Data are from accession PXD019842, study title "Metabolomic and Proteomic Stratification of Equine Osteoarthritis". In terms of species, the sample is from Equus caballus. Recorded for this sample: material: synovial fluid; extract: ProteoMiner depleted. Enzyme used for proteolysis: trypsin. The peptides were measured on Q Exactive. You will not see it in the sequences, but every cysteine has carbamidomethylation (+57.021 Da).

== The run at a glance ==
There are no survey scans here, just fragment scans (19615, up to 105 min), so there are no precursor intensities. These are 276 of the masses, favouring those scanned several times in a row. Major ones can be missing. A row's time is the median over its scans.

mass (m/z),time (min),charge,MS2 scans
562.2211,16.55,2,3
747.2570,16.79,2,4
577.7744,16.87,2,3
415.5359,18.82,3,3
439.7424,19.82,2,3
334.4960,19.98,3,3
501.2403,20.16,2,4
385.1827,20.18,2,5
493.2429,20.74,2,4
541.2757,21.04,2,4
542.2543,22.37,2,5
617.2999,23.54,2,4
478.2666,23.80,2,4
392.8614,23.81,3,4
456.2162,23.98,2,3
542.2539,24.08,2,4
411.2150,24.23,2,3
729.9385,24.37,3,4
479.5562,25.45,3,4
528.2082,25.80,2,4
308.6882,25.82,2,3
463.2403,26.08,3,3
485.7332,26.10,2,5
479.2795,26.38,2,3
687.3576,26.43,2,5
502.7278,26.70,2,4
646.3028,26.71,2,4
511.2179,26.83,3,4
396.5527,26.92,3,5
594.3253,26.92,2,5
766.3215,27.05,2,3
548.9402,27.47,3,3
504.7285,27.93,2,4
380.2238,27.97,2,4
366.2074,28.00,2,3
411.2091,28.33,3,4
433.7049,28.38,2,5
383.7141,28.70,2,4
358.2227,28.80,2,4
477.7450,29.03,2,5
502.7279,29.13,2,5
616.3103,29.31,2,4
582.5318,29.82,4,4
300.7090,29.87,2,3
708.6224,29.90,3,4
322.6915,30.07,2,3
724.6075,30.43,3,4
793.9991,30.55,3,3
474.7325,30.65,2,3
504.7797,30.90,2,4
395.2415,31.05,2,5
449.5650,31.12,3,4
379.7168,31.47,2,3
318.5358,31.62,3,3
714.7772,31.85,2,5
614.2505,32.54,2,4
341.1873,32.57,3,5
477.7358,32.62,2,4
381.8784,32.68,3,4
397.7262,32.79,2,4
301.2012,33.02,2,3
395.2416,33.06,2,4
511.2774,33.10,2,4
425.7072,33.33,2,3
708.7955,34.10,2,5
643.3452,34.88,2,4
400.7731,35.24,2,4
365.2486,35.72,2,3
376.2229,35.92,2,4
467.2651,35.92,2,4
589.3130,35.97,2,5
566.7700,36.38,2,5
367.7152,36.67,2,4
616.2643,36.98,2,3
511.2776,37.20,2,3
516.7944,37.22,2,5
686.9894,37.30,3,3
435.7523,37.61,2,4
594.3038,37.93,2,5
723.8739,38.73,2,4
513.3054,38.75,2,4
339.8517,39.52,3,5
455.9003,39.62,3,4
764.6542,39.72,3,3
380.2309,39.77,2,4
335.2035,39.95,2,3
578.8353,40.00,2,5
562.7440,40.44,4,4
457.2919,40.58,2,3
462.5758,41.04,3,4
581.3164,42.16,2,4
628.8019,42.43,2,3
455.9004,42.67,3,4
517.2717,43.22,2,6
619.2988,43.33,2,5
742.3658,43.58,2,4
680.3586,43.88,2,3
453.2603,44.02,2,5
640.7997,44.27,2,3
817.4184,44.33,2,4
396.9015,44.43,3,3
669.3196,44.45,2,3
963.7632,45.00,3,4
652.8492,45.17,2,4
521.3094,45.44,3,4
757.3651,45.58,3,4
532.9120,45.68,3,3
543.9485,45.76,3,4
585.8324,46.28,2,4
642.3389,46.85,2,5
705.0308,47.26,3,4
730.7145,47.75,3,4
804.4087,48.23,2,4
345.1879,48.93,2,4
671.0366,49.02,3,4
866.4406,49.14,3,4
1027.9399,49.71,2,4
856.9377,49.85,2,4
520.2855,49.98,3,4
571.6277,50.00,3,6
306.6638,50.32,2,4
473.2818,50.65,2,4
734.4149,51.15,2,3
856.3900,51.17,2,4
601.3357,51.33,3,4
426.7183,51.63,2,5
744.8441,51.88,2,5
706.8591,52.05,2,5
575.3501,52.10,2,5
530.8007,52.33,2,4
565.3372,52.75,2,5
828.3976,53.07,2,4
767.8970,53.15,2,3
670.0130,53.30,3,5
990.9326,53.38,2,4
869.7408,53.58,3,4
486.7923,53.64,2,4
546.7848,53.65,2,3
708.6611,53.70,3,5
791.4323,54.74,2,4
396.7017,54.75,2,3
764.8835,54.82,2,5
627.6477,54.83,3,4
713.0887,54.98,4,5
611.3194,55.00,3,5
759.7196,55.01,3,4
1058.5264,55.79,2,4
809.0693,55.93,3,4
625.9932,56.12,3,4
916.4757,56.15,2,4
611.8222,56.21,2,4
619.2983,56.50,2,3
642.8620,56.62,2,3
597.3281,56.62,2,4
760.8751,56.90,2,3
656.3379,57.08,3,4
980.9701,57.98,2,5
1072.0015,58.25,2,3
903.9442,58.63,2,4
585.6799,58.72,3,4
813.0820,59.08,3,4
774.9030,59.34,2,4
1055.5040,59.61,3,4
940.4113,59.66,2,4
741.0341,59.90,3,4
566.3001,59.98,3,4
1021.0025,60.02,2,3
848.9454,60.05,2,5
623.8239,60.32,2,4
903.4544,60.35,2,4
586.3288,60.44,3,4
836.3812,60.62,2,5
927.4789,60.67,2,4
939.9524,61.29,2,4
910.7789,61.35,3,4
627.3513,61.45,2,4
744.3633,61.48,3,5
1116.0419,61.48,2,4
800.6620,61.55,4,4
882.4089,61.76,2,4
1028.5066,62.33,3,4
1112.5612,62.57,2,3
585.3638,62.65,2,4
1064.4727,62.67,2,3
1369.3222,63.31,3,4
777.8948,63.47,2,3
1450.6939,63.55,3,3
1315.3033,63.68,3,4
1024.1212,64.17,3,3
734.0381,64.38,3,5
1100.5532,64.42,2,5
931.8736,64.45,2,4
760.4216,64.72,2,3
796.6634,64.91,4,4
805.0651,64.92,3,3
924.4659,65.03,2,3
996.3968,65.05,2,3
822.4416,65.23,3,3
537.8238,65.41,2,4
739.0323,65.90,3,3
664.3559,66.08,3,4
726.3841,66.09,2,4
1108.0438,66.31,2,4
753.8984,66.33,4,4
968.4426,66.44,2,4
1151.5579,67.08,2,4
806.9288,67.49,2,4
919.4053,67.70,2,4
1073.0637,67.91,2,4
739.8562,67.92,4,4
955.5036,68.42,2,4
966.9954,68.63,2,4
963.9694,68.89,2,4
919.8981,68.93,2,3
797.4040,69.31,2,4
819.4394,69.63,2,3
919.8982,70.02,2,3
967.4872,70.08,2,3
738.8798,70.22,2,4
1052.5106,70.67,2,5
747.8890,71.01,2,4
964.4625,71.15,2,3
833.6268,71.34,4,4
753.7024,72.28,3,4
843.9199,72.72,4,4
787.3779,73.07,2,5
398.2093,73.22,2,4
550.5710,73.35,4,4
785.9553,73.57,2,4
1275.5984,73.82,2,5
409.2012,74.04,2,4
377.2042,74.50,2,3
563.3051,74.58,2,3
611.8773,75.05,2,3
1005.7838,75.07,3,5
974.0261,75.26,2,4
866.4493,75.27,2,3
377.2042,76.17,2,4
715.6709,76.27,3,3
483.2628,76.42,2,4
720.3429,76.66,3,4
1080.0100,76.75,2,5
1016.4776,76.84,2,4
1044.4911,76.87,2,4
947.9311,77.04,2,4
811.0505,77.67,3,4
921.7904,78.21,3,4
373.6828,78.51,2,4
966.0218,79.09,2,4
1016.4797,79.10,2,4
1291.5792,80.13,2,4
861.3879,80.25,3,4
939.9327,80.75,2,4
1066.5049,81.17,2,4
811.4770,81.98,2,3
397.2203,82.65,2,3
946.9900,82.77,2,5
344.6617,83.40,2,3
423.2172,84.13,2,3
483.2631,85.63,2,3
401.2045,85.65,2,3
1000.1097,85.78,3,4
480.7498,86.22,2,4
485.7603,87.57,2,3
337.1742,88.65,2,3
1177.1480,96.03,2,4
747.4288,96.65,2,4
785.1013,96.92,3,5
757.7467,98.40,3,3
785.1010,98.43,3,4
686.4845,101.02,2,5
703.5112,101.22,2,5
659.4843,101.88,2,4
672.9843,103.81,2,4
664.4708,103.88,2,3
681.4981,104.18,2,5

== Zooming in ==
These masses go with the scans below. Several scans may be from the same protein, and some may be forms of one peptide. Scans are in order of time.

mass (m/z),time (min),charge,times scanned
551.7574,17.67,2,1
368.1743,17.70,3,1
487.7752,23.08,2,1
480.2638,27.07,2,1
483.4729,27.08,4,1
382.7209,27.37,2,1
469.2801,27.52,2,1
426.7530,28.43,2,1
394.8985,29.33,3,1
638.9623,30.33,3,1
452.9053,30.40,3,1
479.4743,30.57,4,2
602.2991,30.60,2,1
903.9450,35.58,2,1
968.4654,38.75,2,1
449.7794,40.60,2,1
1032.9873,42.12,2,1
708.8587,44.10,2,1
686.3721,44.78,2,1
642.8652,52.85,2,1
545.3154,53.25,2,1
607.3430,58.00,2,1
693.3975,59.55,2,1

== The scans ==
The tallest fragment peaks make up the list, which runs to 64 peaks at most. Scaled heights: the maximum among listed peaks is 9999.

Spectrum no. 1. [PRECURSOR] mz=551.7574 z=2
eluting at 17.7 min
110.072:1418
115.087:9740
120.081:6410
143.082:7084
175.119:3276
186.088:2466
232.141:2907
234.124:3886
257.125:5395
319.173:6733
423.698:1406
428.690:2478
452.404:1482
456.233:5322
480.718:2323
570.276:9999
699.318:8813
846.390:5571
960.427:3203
Suggested sequence: AANFENHSGR
Certainty: 0.99
Fragment ions: y1 +R 175.119, y2 +G 232.141, y3 +S 319.173, y4 +H 456.233, y5 +N 570.276, y6 +E 699.318, y7 +F 846.390, y7²⁺ 423.698, y8 +N 960.427, y8²⁺ 480.718, b2 +AA 143.082, b3 +N 257.125, a2 115.087, internal-AN 186.088, imm(H) 110.072, imm(F) 120.081

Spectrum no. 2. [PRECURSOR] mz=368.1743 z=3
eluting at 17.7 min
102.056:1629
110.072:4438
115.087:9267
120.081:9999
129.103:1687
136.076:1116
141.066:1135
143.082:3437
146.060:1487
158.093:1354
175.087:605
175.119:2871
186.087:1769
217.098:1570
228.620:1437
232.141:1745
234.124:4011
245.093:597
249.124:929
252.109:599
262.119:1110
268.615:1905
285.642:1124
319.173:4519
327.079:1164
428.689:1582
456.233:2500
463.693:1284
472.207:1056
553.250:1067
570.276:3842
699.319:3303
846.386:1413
The same neutral mass as scan 1, in a different charge state and at about the same time. Recurring here: that scan's b2, y1, y2, y3, y4, y5, y6 and y7.
Suggested sequence: AANFENHSGR
Certainty: 0.99
Fragment ions: y1 +R 175.119, y2 +G 232.141, y3 +S 319.173, y4 +H 456.233, y4²⁺ 228.620, y5 +N 570.276, y5²⁺ 285.642, y6 +E 699.319, y7 +F 846.386, b2 +AA 143.082, y1-NH3 158.093, y5-NH3 553.250, y8-NH3²⁺ 472.207, a2 115.087, internal-AN 186.087, internal-NF-CO 234.124, internal-NH 252.109, internal-NF 262.119, imm(E) 102.056, imm(H) 110.072, imm(F) 120.081

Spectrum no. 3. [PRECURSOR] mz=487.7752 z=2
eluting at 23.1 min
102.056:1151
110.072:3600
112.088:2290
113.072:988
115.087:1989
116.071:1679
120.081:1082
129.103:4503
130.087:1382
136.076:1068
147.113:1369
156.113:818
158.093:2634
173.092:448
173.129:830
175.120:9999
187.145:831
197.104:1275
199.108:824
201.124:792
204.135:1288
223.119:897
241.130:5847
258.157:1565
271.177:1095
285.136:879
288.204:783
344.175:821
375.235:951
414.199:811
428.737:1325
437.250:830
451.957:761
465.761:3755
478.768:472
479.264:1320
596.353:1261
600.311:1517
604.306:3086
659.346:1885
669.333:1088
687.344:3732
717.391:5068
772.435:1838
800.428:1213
Suggested sequence: TRLDNSIR
Certainty: 0.99
Fragment ions: y1 +R 175.120, y2 +I 288.204, y3 +S 375.235, y5 +DN 604.306, y6 +L 717.391, y7²⁺ +R 437.250, b2 +TR 258.157, b5 +LDN 600.311, b6 +S 687.344, b6²⁺ 344.175, b7 +I 800.428, y1-NH3 158.093, y2-NH3 271.177, y7-NH3²⁺ 428.737, b2-NH3 241.130, b6-H2O 669.333, a6 659.346, a7 772.435, precursor-H2O²⁺ 478.768, precursor-NH3²⁺ 479.264, internal-SI-CO 173.129, internal-SI 201.124, imm(R-NH3) 112.088

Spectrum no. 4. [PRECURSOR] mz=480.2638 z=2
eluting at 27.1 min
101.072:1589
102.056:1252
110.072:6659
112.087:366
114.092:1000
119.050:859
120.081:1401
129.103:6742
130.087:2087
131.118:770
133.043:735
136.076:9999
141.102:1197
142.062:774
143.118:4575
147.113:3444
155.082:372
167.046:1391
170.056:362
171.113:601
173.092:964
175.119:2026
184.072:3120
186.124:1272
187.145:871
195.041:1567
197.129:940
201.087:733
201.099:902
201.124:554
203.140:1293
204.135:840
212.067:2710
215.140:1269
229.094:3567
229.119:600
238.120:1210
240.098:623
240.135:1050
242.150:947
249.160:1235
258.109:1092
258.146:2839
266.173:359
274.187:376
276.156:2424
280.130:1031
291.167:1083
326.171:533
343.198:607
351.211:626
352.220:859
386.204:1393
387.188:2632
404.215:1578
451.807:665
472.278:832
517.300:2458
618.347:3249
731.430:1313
Suggested sequence: NNLTLQEK
Certainty: 0.99
Fragment ions: y1 +K 147.113, y2 +E 276.156, y3 +Q 404.215, y4 +L 517.300, y5 +T 618.347, y6 +L 731.430, b2 +NN 229.094, y1-H2O 129.103, y1-NH3 130.087, y2-H2O 258.146, y3-H2O 386.204, y3-NH3 387.188, b2-NH3 212.067, a2 201.099, internal-TLQ 343.198, imm(Q) 101.072, imm(E) 102.056

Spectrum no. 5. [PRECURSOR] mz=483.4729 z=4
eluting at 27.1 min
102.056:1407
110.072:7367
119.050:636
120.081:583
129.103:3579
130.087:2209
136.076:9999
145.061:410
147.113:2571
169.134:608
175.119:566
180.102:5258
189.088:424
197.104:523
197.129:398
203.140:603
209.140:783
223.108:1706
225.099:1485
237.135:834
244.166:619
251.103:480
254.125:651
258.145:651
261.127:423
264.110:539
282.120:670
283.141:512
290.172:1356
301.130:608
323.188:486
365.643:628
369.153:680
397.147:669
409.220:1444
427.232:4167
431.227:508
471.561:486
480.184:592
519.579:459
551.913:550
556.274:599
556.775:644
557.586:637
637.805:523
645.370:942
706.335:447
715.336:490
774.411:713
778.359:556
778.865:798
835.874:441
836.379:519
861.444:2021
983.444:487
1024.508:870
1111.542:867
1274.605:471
Suggested sequence: IM[Oxidation]N[Deamidated]GSHYSYSENRVEK
Certainty: 0.90
Fragment ions: y1 +K 147.113, y5 645.370, y5²⁺ 323.188, y6 +E 774.411, y7 +S 861.444, y7²⁺ 431.227, y8 +Y 1024.508, y9 +S 1111.542, y9²⁺ 556.274, y10 +Y 1274.605, y10²⁺ 637.805, y11²⁺ +H 706.335, y13²⁺ +GS 778.359, y14²⁺ +N[Deamidated] 835.874, y14³⁺ 557.586, b2 +IM[Oxidation] 261.127, y1-H2O 129.103, y1-NH3 130.087, y2-H2O 258.145, b2-CH4SO 197.129, internal-GS 145.061, internal-SH-CO 197.104, internal-YS-CO 223.108, internal-SH 225.099, internal-YS 251.103, internal-GSH-H2O 264.110, internal-GSH 282.120, internal-HY 301.130, internal-N[Deamidated]GSH 397.147, imm(E) 102.056, imm(H) 110.072, imm(Y) 136.076, y9²⁺ iso1 556.775, y13²⁺ iso1 778.865, y14²⁺ iso1 836.379

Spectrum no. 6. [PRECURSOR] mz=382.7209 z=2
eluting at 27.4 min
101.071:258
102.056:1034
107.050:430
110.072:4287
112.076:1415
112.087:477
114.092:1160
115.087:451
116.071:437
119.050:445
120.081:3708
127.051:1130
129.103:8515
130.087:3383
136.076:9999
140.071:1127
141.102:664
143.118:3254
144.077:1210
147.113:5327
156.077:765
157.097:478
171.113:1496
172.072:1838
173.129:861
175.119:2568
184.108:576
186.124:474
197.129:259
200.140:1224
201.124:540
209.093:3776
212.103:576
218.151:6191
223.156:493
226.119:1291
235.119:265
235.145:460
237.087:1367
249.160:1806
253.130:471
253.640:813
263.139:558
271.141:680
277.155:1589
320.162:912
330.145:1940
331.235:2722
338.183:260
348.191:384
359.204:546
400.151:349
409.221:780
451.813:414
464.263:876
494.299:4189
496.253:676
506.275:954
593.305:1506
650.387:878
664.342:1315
Suggested sequence: NGVYLAK
Certainty: 0.95
Fragment ions: y1 +K 147.113, y2 +A 218.151, y3 +L 331.235, y4 +Y 494.299, y6 +GV 650.387, b2 +NG 172.072, b3 +V 271.141, y1-H2O 129.103, y1-NH3 130.087, y2-H2O 200.140, y2-NH3 201.124, b3-H2O 253.130, a2 144.077, internal-GVY 320.162, internal-YLA 348.191, imm(Y) 136.076

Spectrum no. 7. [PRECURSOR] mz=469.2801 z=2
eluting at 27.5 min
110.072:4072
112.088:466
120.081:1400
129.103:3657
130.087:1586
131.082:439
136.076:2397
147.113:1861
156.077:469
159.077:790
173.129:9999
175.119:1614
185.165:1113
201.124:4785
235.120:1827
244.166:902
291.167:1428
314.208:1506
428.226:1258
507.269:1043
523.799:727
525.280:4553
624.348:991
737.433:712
Suggested sequence: SLLVPHGSK
Certainty: 0.99
Fragment ions: y1 +K 147.113, y3 +GS 291.167, y4 +H 428.226, y5 +P 525.280, y6 +V 624.348, y7 +L 737.433, b2 +SL 201.124, b3 +L 314.208, y1-H2O 129.103, y1-NH3 130.087, y5-H2O 507.269, a2 173.129, internal-PH 235.120, imm(H) 110.072

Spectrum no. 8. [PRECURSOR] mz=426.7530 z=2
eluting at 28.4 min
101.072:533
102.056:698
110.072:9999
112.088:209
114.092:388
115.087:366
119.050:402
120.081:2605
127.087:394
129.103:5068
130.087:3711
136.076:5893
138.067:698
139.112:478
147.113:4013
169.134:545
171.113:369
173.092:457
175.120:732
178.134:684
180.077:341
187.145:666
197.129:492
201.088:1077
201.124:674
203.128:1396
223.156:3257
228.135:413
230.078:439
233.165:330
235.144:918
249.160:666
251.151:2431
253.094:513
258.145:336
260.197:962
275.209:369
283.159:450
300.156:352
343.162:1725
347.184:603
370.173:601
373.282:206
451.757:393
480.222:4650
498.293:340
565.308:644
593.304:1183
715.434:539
Suggested sequence: HINDIIK
Certainty: 0.98
Fragment ions: y1 +K 147.113, y2 +I 260.197, y3 +I 373.282, y6 +IND 715.434, b2 +HI 251.151, b4 +ND 480.222, b5 +I 593.304, y1-H2O 129.103, y1-NH3 130.087, b3-H2O 347.184, a2 223.156, a5 565.308, internal-IN 228.135, internal-ND 230.078, internal-IND 343.162, imm(H) 110.072

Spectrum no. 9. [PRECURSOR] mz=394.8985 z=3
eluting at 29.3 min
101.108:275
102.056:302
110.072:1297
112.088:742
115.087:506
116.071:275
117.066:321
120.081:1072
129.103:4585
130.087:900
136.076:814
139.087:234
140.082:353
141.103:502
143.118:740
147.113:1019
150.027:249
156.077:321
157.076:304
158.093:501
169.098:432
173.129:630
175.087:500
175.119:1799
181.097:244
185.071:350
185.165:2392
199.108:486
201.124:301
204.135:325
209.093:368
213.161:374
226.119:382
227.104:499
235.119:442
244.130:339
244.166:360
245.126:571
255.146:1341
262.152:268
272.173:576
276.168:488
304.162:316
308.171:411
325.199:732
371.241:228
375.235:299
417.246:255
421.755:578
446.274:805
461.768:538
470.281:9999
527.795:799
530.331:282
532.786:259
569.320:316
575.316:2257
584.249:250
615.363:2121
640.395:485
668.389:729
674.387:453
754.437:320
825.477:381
Suggested sequence: KDPARPFVPR
Certainty: 0.99
Fragment ions: y1 +R 175.119, y2 +P 272.173, y3 +V 371.241, y5 +PF 615.363, y7²⁺ +AR 421.755, y8²⁺ +P 470.281, y9²⁺ +D 527.795, b2 +KD 244.130, y1-NH3 158.093, y2-NH3 255.146, y6-NH3 754.437, y7-NH3 825.477, y8-NH3²⁺ 461.768, b2-H2O 226.119, b2-NH3 227.104, a1 101.108, internal-PA-CO 141.103, internal-PA 169.098, internal-PAR 325.199, internal-PARPF 569.320, internal-PARPFV 668.389, imm(R-NH3) 112.088, imm(F) 120.081

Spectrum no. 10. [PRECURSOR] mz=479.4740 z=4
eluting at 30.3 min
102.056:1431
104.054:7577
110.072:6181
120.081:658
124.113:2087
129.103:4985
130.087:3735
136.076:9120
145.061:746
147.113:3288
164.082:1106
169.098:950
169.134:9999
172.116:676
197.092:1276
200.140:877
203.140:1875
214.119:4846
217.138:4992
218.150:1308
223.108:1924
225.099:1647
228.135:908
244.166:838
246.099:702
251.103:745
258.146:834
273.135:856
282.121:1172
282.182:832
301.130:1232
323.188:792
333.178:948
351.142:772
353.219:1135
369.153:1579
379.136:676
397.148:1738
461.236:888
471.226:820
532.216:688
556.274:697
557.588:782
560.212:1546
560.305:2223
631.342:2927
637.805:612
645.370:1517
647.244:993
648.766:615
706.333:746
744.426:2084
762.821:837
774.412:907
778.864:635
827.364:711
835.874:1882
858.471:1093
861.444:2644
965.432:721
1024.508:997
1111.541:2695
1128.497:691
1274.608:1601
Compared with scan 5, this peptide measures about 16.00 Da lighter. Recurring here: scan 5's y8, y9, y9²⁺, y10, y10²⁺, y11²⁺, y14²⁺ and y14³⁺.
Suggested sequence: IMN[Deamidated]GSHYSYSENRVEK
Certainty: 0.90
Fragment ions: y1 +K 147.113, y5 645.370, y5²⁺ 323.188, y6 +E 774.412, y7 +S 861.444, y8 +Y 1024.508, y9 +S 1111.541, y9²⁺ 556.274, y10 +Y 1274.608, y10²⁺ 637.805, y11²⁺ +H 706.333, y11³⁺ 471.226, y14²⁺ +N[Deamidated]GS 835.874, y14³⁺ 557.588, y1-H2O 129.103, y1-NH3 130.087, y2-H2O 258.146, y14-NH3²⁺ 827.364, a2 217.138, internal-GS 145.061, internal-YS-CO 223.108, internal-SH 225.099, internal-YS 251.103, internal-HY-CO 273.135, internal-GSH 282.121, internal-HY 301.130, internal-N[Deamidated]GSH 397.148, imm(E) 102.056, imm(M) 104.054, imm(H) 110.072, imm(Y) 136.076

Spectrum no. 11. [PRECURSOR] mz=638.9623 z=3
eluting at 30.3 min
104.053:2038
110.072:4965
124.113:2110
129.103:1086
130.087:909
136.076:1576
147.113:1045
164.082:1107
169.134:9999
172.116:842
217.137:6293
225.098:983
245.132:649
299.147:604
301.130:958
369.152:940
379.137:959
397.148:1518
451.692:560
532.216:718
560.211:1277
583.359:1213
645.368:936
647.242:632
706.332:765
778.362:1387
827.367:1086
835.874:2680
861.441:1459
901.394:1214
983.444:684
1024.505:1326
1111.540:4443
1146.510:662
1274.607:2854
Same neutral mass as scan 10, in a different charge state and at about the same time. The peaks in common include that scan's y1, y5, y7, y8, y9, y10, y11²⁺ and y14²⁺.
Suggested sequence: IMN[Deamidated]GSHYSYSENRVEK
Certainty: 0.90
Fragment ions: y1 +K 147.113, y5 645.368, y7 +SE 861.441, y8 +Y 1024.505, y9 +S 1111.540, y10 +Y 1274.607, y11²⁺ +H 706.332, y13²⁺ +GS 778.362, y14²⁺ +N[Deamidated] 835.874, y15²⁺ +M 901.394, b2 +IM 245.132, y1-H2O 129.103, y1-NH3 130.087, y14-NH3²⁺ 827.367, a2 217.137, internal-SH 225.098, internal-HY 301.130, internal-N[Deamidated]GSH 397.148, imm(M) 104.053, imm(H) 110.072, imm(Y) 136.076

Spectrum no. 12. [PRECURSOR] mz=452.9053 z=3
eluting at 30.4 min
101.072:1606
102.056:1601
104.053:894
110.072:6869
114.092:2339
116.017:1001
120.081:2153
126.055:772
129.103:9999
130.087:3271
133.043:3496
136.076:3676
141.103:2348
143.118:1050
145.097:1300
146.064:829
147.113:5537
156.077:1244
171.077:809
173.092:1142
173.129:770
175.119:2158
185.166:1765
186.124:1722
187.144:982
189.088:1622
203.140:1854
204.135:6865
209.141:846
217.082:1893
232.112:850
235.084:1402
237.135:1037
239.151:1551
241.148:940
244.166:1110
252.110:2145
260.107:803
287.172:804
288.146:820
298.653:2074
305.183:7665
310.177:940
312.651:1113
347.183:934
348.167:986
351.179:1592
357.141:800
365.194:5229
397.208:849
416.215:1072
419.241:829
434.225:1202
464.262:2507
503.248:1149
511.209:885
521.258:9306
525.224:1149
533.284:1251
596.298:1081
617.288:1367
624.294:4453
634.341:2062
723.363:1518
Suggested sequence: LNHVCVISETGK
Certainty: 0.99
Fragment ions: y1 +K 147.113, y2 +G 204.135, y3 +T 305.183, y4 +E 434.225, y5 +S 521.258, y6 +I 634.341, b3 +LNH 365.194, b4 +V 464.262, b5 +C 624.294, b5²⁺ 312.651, b6 +V 723.363, y1-H2O 129.103, y1-NH3 130.087, y2-H2O 186.124, y3-H2O 287.172, y4-H2O 416.215, y5-H2O 503.248, b3-H2O 347.183, b3-NH3 348.167, a5 596.298, internal-SE-CO 189.088, internal-HV-CO 209.141, internal-SE 217.082, internal-VC-CO 232.112, internal-HV 237.135, internal-NH 252.110, internal-VC 260.107, internal-NHV 351.179, internal-NHVC 511.209, imm(E) 102.056, imm(H) 110.072, imm(C(cam)) 133.043

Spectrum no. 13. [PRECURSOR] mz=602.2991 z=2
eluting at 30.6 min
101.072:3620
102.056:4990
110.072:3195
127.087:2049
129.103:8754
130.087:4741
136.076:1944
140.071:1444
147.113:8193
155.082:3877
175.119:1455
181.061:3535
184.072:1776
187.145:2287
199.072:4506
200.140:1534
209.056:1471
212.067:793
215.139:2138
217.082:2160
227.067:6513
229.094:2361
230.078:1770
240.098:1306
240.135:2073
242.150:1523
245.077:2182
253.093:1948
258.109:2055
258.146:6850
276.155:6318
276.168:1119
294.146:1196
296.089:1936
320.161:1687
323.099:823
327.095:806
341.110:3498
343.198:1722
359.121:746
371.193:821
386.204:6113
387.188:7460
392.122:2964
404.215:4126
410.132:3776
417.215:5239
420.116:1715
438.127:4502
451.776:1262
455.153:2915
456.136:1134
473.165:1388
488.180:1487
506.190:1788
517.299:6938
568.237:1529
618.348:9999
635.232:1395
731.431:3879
Relative to scan 4, the neutral mass is about 244.07 Da heavier. Shared peaks include scan 4's y1, y2, y3, y4, y5 and y6. Moved by the same mass: that scan's b2 to 473.165 (b4 here).
Suggested sequence: EDNNLTLQEK
Certainty: 0.99
Fragment ions: y1 +K 147.113, y2 +E 276.155, y3 +Q 404.215, y4 +L 517.299, y5 +T 618.348, y6 +L 731.431, b2 +ED 245.077, b3 +N 359.121, b4 +N 473.165, y1-H2O 129.103, y1-NH3 130.087, y2-H2O 258.146, y3-H2O 386.204, y3-NH3 387.188, b2-H2O 227.067, b3-H2O 341.110, b4-H2O 455.153, b4-NH3 456.136, b5-H2O 568.237, a1 102.056, a2 217.082, internal-LT-CO 187.145, internal-LT 215.139, internal-NN 229.094, internal-DN 230.078, internal-QE-H2O 240.098, internal-LQ 242.150, internal-QE 258.109, internal-TLQ 343.198, internal-LQE 371.193, imm(Q) 101.072

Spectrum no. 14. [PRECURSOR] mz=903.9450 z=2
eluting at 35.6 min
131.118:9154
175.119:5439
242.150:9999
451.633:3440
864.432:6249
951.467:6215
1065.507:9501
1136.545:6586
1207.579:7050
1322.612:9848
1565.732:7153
Suggested sequence: LQSGVDAANSAAQQYQR
Certainty: 0.99
Fragment ions: y1 +R 175.119, y7 864.432, y8 +S 951.467, y9 +N 1065.507, y10 +A 1136.545, y11 +A 1207.579, y12 +D 1322.612, y15 +SGV 1565.732, b2 +LQ 242.150

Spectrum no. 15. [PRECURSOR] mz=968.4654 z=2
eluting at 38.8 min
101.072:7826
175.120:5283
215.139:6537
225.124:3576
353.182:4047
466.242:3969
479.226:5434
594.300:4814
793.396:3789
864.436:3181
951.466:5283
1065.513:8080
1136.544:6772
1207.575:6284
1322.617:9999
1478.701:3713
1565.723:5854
Compared with scan 14, this peptide measures about 129.04 Da heavier. Recurring here: that scan's y1, y7, y8, y9, y10, y11, y12 and y15.
Suggested sequence: ELQSGVDAANSAAQQYQR
Certainty: 0.99
Fragment ions: y1 +R 175.120, y3 +YQ 466.242, y4 +Q 594.300, y6 +AQ 793.396, y7 +A 864.436, y8 +S 951.466, y9 +N 1065.513, y10 +A 1136.544, y11 +A 1207.575, y12 +D 1322.617, y14 +GV 1478.701, y15 +S 1565.723, b2-H2O 225.124, b3-H2O 353.182, a2 215.139, imm(Q) 101.072

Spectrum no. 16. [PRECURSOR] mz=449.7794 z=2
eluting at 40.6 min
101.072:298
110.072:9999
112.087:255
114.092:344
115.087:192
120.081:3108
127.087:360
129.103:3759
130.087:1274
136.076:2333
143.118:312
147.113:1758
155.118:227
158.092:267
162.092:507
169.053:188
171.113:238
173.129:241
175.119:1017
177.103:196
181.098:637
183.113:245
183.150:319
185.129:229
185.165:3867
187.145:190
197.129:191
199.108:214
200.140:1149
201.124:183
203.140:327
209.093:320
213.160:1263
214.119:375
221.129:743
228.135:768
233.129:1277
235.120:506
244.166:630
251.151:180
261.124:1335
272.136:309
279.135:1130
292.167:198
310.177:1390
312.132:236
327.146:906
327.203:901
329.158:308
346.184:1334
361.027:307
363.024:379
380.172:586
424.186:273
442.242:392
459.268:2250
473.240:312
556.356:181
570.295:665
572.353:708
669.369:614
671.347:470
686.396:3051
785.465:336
Suggested sequence: LVNIIGNR
Certainty: 0.99
Fragment ions: y1 +R 175.119, y3 +GN 346.184, y4 +I 459.268, y5 +I 572.353, y6 +N 686.396, y7 +V 785.465, b2 +LV 213.160, b3 +N 327.203, y1-NH3 158.092, y2-NH3 272.136, y3-NH3 329.158, y4-NH3 442.242, y6-NH3 669.369, b3-NH3 310.177, a2 185.165, imm(R-NH3) 112.087

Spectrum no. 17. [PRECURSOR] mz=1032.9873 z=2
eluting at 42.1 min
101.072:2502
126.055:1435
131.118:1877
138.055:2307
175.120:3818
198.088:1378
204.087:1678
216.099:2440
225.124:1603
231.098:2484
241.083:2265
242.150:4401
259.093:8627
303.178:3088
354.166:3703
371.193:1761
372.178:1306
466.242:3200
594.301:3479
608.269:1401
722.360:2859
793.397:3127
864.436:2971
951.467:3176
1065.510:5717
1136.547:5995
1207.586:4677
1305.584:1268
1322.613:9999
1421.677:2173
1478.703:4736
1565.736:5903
Relative to scan 15, this peptide measures about 129.04 Da heavier. The peaks in common include scan 15's y7, y8, y9, y10, y11, y12, y14 and y15.
Suggested sequence: EELQSGVDAANSAAQQYQR
Certainty: 0.99
Fragment ions: y1 +R 175.120, y2 +Q 303.178, y3 +Y 466.242, y4 +Q 594.301, y5 +Q 722.360, y6 +A 793.397, y7 +A 864.436, y8 +S 951.467, y9 +N 1065.510, y10 +A 1136.547, y11 +A 1207.586, y12 +D 1322.613, y13 +V 1421.677, y14 +G 1478.703, y15 +S 1565.736, b2 +EE 259.093, b3 +L 372.178, y12-NH3 1305.584, b2-H2O 241.083, b3-H2O 354.166, a2 231.098, internal-QS-H2O 198.088, internal-QS 216.099, internal-LQ 242.150, internal-ELQ 371.193, imm(Q) 101.072

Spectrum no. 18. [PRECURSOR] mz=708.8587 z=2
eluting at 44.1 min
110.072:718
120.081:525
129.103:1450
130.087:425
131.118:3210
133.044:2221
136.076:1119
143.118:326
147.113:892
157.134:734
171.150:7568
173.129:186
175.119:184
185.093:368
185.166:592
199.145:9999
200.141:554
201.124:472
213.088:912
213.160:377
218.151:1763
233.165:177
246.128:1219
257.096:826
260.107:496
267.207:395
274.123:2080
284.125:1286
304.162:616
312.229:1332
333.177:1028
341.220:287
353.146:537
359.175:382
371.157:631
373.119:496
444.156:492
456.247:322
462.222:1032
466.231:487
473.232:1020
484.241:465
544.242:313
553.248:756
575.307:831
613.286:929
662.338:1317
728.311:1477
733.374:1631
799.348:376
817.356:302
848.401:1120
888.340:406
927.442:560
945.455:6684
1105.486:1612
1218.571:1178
Suggested sequence: VVICPDASLEDAK
Certainty: 0.99
Fragment ions: y1 +K 147.113, y2 +A 218.151, y3 +D 333.177, y4 +E 462.222, y5 +L 575.307, y6 +S 662.338, y7 +A 733.374, y8 +D 848.401, y9 +P 945.455, y9²⁺ 473.232, y10 +C 1105.486, y10²⁺ 553.248, y11 +I 1218.571, b2 +VV 199.145, b3 +I 312.229, y1-H2O 129.103, y1-NH3 130.087, y2-H2O 200.141, y2-NH3 201.124, y9-H2O 927.442, y10-H2O²⁺ 544.242, a2 171.150, internal-PD-CO 185.093, internal-VI-CO 185.166, internal-PD 213.088, internal-VI 213.160, internal-IC-CO 246.128, internal-IC 274.123, internal-PDA 284.125, internal-PDAS 371.157, internal-CPD 373.119, internal-CPDA 444.156, internal-PDASL 484.241, internal-PDASLE 613.286, imm(C(cam)) 133.044

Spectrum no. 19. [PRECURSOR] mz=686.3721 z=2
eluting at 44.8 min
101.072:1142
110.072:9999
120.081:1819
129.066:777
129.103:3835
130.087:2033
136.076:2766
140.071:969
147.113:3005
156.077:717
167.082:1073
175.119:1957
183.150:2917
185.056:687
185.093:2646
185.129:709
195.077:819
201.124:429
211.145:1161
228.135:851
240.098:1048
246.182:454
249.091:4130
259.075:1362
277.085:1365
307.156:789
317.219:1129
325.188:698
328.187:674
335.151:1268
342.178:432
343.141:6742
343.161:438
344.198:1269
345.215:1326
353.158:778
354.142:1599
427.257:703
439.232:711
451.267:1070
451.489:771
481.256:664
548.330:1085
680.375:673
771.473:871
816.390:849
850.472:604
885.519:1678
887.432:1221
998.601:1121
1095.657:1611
Suggested sequence: M[Oxidation]EPLNNLQVAVK
Certainty: 0.99
Fragment ions: y1 +K 147.113, y2 +V 246.182, y3 +A 317.219, y7 771.473, y8 +N 885.519, y9 +L 998.601, y10 +P 1095.657, y10²⁺ 548.330, b2 +M[Oxidation]E 277.085, y1-H2O 129.103, y1-NH3 130.087, b2-H2O 259.075, a2 249.091, internal-PLN 325.188, internal-LNN 342.178, internal-PLNN 439.232, internal-PLNNLQ 680.375, imm(Q) 101.072

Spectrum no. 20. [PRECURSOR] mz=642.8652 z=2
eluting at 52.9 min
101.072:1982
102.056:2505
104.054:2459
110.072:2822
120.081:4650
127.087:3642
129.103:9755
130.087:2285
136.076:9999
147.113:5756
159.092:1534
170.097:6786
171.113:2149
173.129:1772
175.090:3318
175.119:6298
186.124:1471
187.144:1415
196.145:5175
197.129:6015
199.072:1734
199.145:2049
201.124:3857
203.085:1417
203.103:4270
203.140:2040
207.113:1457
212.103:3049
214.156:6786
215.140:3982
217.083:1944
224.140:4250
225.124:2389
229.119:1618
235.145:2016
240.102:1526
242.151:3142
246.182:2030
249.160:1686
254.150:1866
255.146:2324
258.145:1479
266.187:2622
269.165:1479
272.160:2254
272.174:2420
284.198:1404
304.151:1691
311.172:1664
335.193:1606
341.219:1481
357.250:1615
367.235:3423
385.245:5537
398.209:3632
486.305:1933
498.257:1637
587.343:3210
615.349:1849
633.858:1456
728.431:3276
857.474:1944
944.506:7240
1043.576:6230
Suggested sequence: QLVSELETLPR
Certainty: 0.99
Fragment ions: y1 +R 175.119, y2 +P 272.174, y4 +TL 486.305, y5 +E 615.349, y6 +L 728.431, y7 +E 857.474, y8 +S 944.506, y9 +V 1043.576, b2 +QL 242.151, b3 +V 341.219, y2-NH3 255.146, b2-H2O 224.140, b2-NH3 225.124, a1 101.072, a2 214.156, precursor-H2O²⁺ 633.858, imm(E) 102.056

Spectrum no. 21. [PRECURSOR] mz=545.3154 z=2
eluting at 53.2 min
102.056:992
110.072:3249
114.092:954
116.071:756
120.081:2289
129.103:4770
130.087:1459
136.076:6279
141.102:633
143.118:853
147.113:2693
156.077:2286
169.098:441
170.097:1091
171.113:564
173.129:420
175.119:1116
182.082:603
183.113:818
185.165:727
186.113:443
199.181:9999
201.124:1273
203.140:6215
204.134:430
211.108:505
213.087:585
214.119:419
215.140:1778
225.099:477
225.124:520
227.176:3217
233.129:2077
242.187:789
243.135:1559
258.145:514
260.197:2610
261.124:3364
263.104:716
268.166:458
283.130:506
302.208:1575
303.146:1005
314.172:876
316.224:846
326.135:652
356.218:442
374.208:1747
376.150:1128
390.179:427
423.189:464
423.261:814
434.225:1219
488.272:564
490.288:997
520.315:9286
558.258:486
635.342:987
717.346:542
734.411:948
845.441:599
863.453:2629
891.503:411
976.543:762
Suggested sequence: LLEVDPYLK
Certainty: 0.99
Fragment ions: y1 +K 147.113, y2 +L 260.197, y3 +Y 423.261, y4 +P 520.315, y5 +D 635.342, y6 +V 734.411, y7 +E 863.453, y8 +L 976.543, b2 +LL 227.176, b3 +E 356.218, y1-H2O 129.103, y1-NH3 130.087, y2-H2O 242.187, y7-H2O 845.441, a2 199.181, internal-DP 213.087, internal-LE-CO 215.140, internal-LE-H2O 225.124, internal-PY-CO 233.129, internal-LE 243.135, internal-PY 261.124, internal-PYL 374.208, internal-DPY 376.150, imm(E) 102.056, imm(Y) 136.076

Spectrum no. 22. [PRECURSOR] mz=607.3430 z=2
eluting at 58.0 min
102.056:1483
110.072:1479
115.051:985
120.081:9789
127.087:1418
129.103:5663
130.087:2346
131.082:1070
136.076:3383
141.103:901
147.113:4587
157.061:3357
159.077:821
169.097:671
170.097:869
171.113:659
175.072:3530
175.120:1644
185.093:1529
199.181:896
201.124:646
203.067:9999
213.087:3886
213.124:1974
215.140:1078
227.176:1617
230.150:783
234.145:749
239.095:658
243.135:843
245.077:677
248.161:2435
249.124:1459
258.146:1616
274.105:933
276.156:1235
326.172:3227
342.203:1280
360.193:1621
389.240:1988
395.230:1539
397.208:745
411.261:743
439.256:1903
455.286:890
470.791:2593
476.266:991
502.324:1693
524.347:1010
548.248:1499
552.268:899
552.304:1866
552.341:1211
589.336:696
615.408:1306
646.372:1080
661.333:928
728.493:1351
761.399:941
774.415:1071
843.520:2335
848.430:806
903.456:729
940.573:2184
Suggested sequence: SDAPDILLLEK
Certainty: 0.99
Fragment ions: y1 +K 147.113, y2 +E 276.156, y3 +L 389.240, y4 +L 502.324, y5 +L 615.408, y6 +I 728.493, y7 +D 843.520, y8 +P 940.573, y8²⁺ 470.791, b2 +SD 203.067, b3 +A 274.105, y1-H2O 129.103, y1-NH3 130.087, y2-H2O 258.146, a2 175.072, internal-PDI 326.172, internal-DIL 342.203, internal-APDI 397.208, internal-PDIL 439.256, internal-DILL 455.286, internal-PDILL 552.341, imm(E) 102.056

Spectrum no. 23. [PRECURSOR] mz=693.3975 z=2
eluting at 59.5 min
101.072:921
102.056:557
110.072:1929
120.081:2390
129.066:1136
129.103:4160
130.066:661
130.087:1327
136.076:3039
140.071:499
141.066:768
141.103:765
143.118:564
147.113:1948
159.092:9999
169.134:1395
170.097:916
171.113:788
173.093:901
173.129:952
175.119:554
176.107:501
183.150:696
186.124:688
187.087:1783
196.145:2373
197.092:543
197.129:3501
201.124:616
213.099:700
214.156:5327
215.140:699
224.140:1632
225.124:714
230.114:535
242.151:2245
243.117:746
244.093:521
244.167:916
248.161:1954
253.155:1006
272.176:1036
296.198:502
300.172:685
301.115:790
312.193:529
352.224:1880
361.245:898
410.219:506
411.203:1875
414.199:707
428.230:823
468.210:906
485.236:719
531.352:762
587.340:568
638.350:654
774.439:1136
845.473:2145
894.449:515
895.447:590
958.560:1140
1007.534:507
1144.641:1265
Suggested sequence: QLWLANEGLITK
Certainty: 0.99
Fragment ions: y1 +K 147.113, y2 +T 248.161, y3 +I 361.245, y5 +GL 531.352, y7 +NE 774.439, y8 +A 845.473, y9 +L 958.560, y10 +W 1144.641, b2 +QL 242.151, b3 +W 428.230, y1-H2O 129.103, y1-NH3 130.087, b2-H2O 224.140, b2-NH3 225.124, b3-H2O 410.219, b3-NH3 411.203, b8-H2O 894.449, b9-H2O 1007.534, a1 101.072, a2 214.156, internal-GL-CO 143.118, internal-GL 171.113, internal-IT-H2O 197.129, internal-IT 215.140, internal-NE 244.093, internal-LW-CO 272.176, internal-LW 300.172, internal-NEG 301.115, internal-NEGL 414.199, imm(E) 102.056, imm(W) 159.092

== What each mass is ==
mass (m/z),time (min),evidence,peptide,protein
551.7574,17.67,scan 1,AANFENHSGR,VCL
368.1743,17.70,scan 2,AANFENHSGR,VCL
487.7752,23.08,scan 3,TRLDNSIR,IQGAP1
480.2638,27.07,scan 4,NNLTLQEK,IQGAP1
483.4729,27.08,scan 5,IM[Oxidation]N[Deamidated]GSHYSYSENRVEK,PARK7
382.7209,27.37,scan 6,NGVYLAK,IQGAP1
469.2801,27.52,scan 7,SLLVPHGSK,GBE1
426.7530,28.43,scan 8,HINDIIK,IQGAP1
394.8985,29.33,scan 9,KDPARPFVPR,PYGB
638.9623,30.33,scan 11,IMN[Deamidated]GSHYSYSENRVEK,PARK7
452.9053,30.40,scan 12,LNHVCVISETGK,HPRT1
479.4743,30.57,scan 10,IMN[Deamidated]GSHYSYSENRVEK,PARK7
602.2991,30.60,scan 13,EDNNLTLQEK,IQGAP1
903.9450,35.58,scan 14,LQSGVDAANSAAQQYQR,IQGAP1
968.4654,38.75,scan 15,ELQSGVDAANSAAQQYQR,IQGAP1
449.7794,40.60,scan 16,LVNIIGNR,ECHDC1
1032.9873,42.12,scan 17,EELQSGVDAANSAAQQYQR,IQGAP1
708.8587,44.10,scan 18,VVICPDASLEDAK,PARK7
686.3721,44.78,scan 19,M[Oxidation]EPLNNLQVAVK,AP1B1
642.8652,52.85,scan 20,QLVSELETLPR,CCDC22
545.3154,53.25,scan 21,LLEVDPYLK,GBE1
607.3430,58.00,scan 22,SDAPDILLLEK,RABGGTB
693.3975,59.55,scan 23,QLWLANEGLITK,IQGAP1

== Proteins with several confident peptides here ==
- Scans 3, 4, 6, 8, 13, 14, 15, 17 and 23: 9 peptides of Ras GTPase-activating-like protein IQGAP1 (IQGAP1, A0A3Q2HXB2). These scans cover residues 266-272, 561-579, 932-943, 1027-1033, 1321-1328 and 1638-1647 of its 1849 residues.
- Scans 5, 10, 11 and 18: 2 peptides of protein deglycase (PARK7, F6WPB4). These scans cover residues 69-81 and 152-167 of its 208 residues.
- Scans 7 and 21: 2 peptides of 1,4-alpha-glucan-branching enzyme (GBE1, Q6EAS5). These scans cover residues 28-36 and 130-138 of its 699 residues.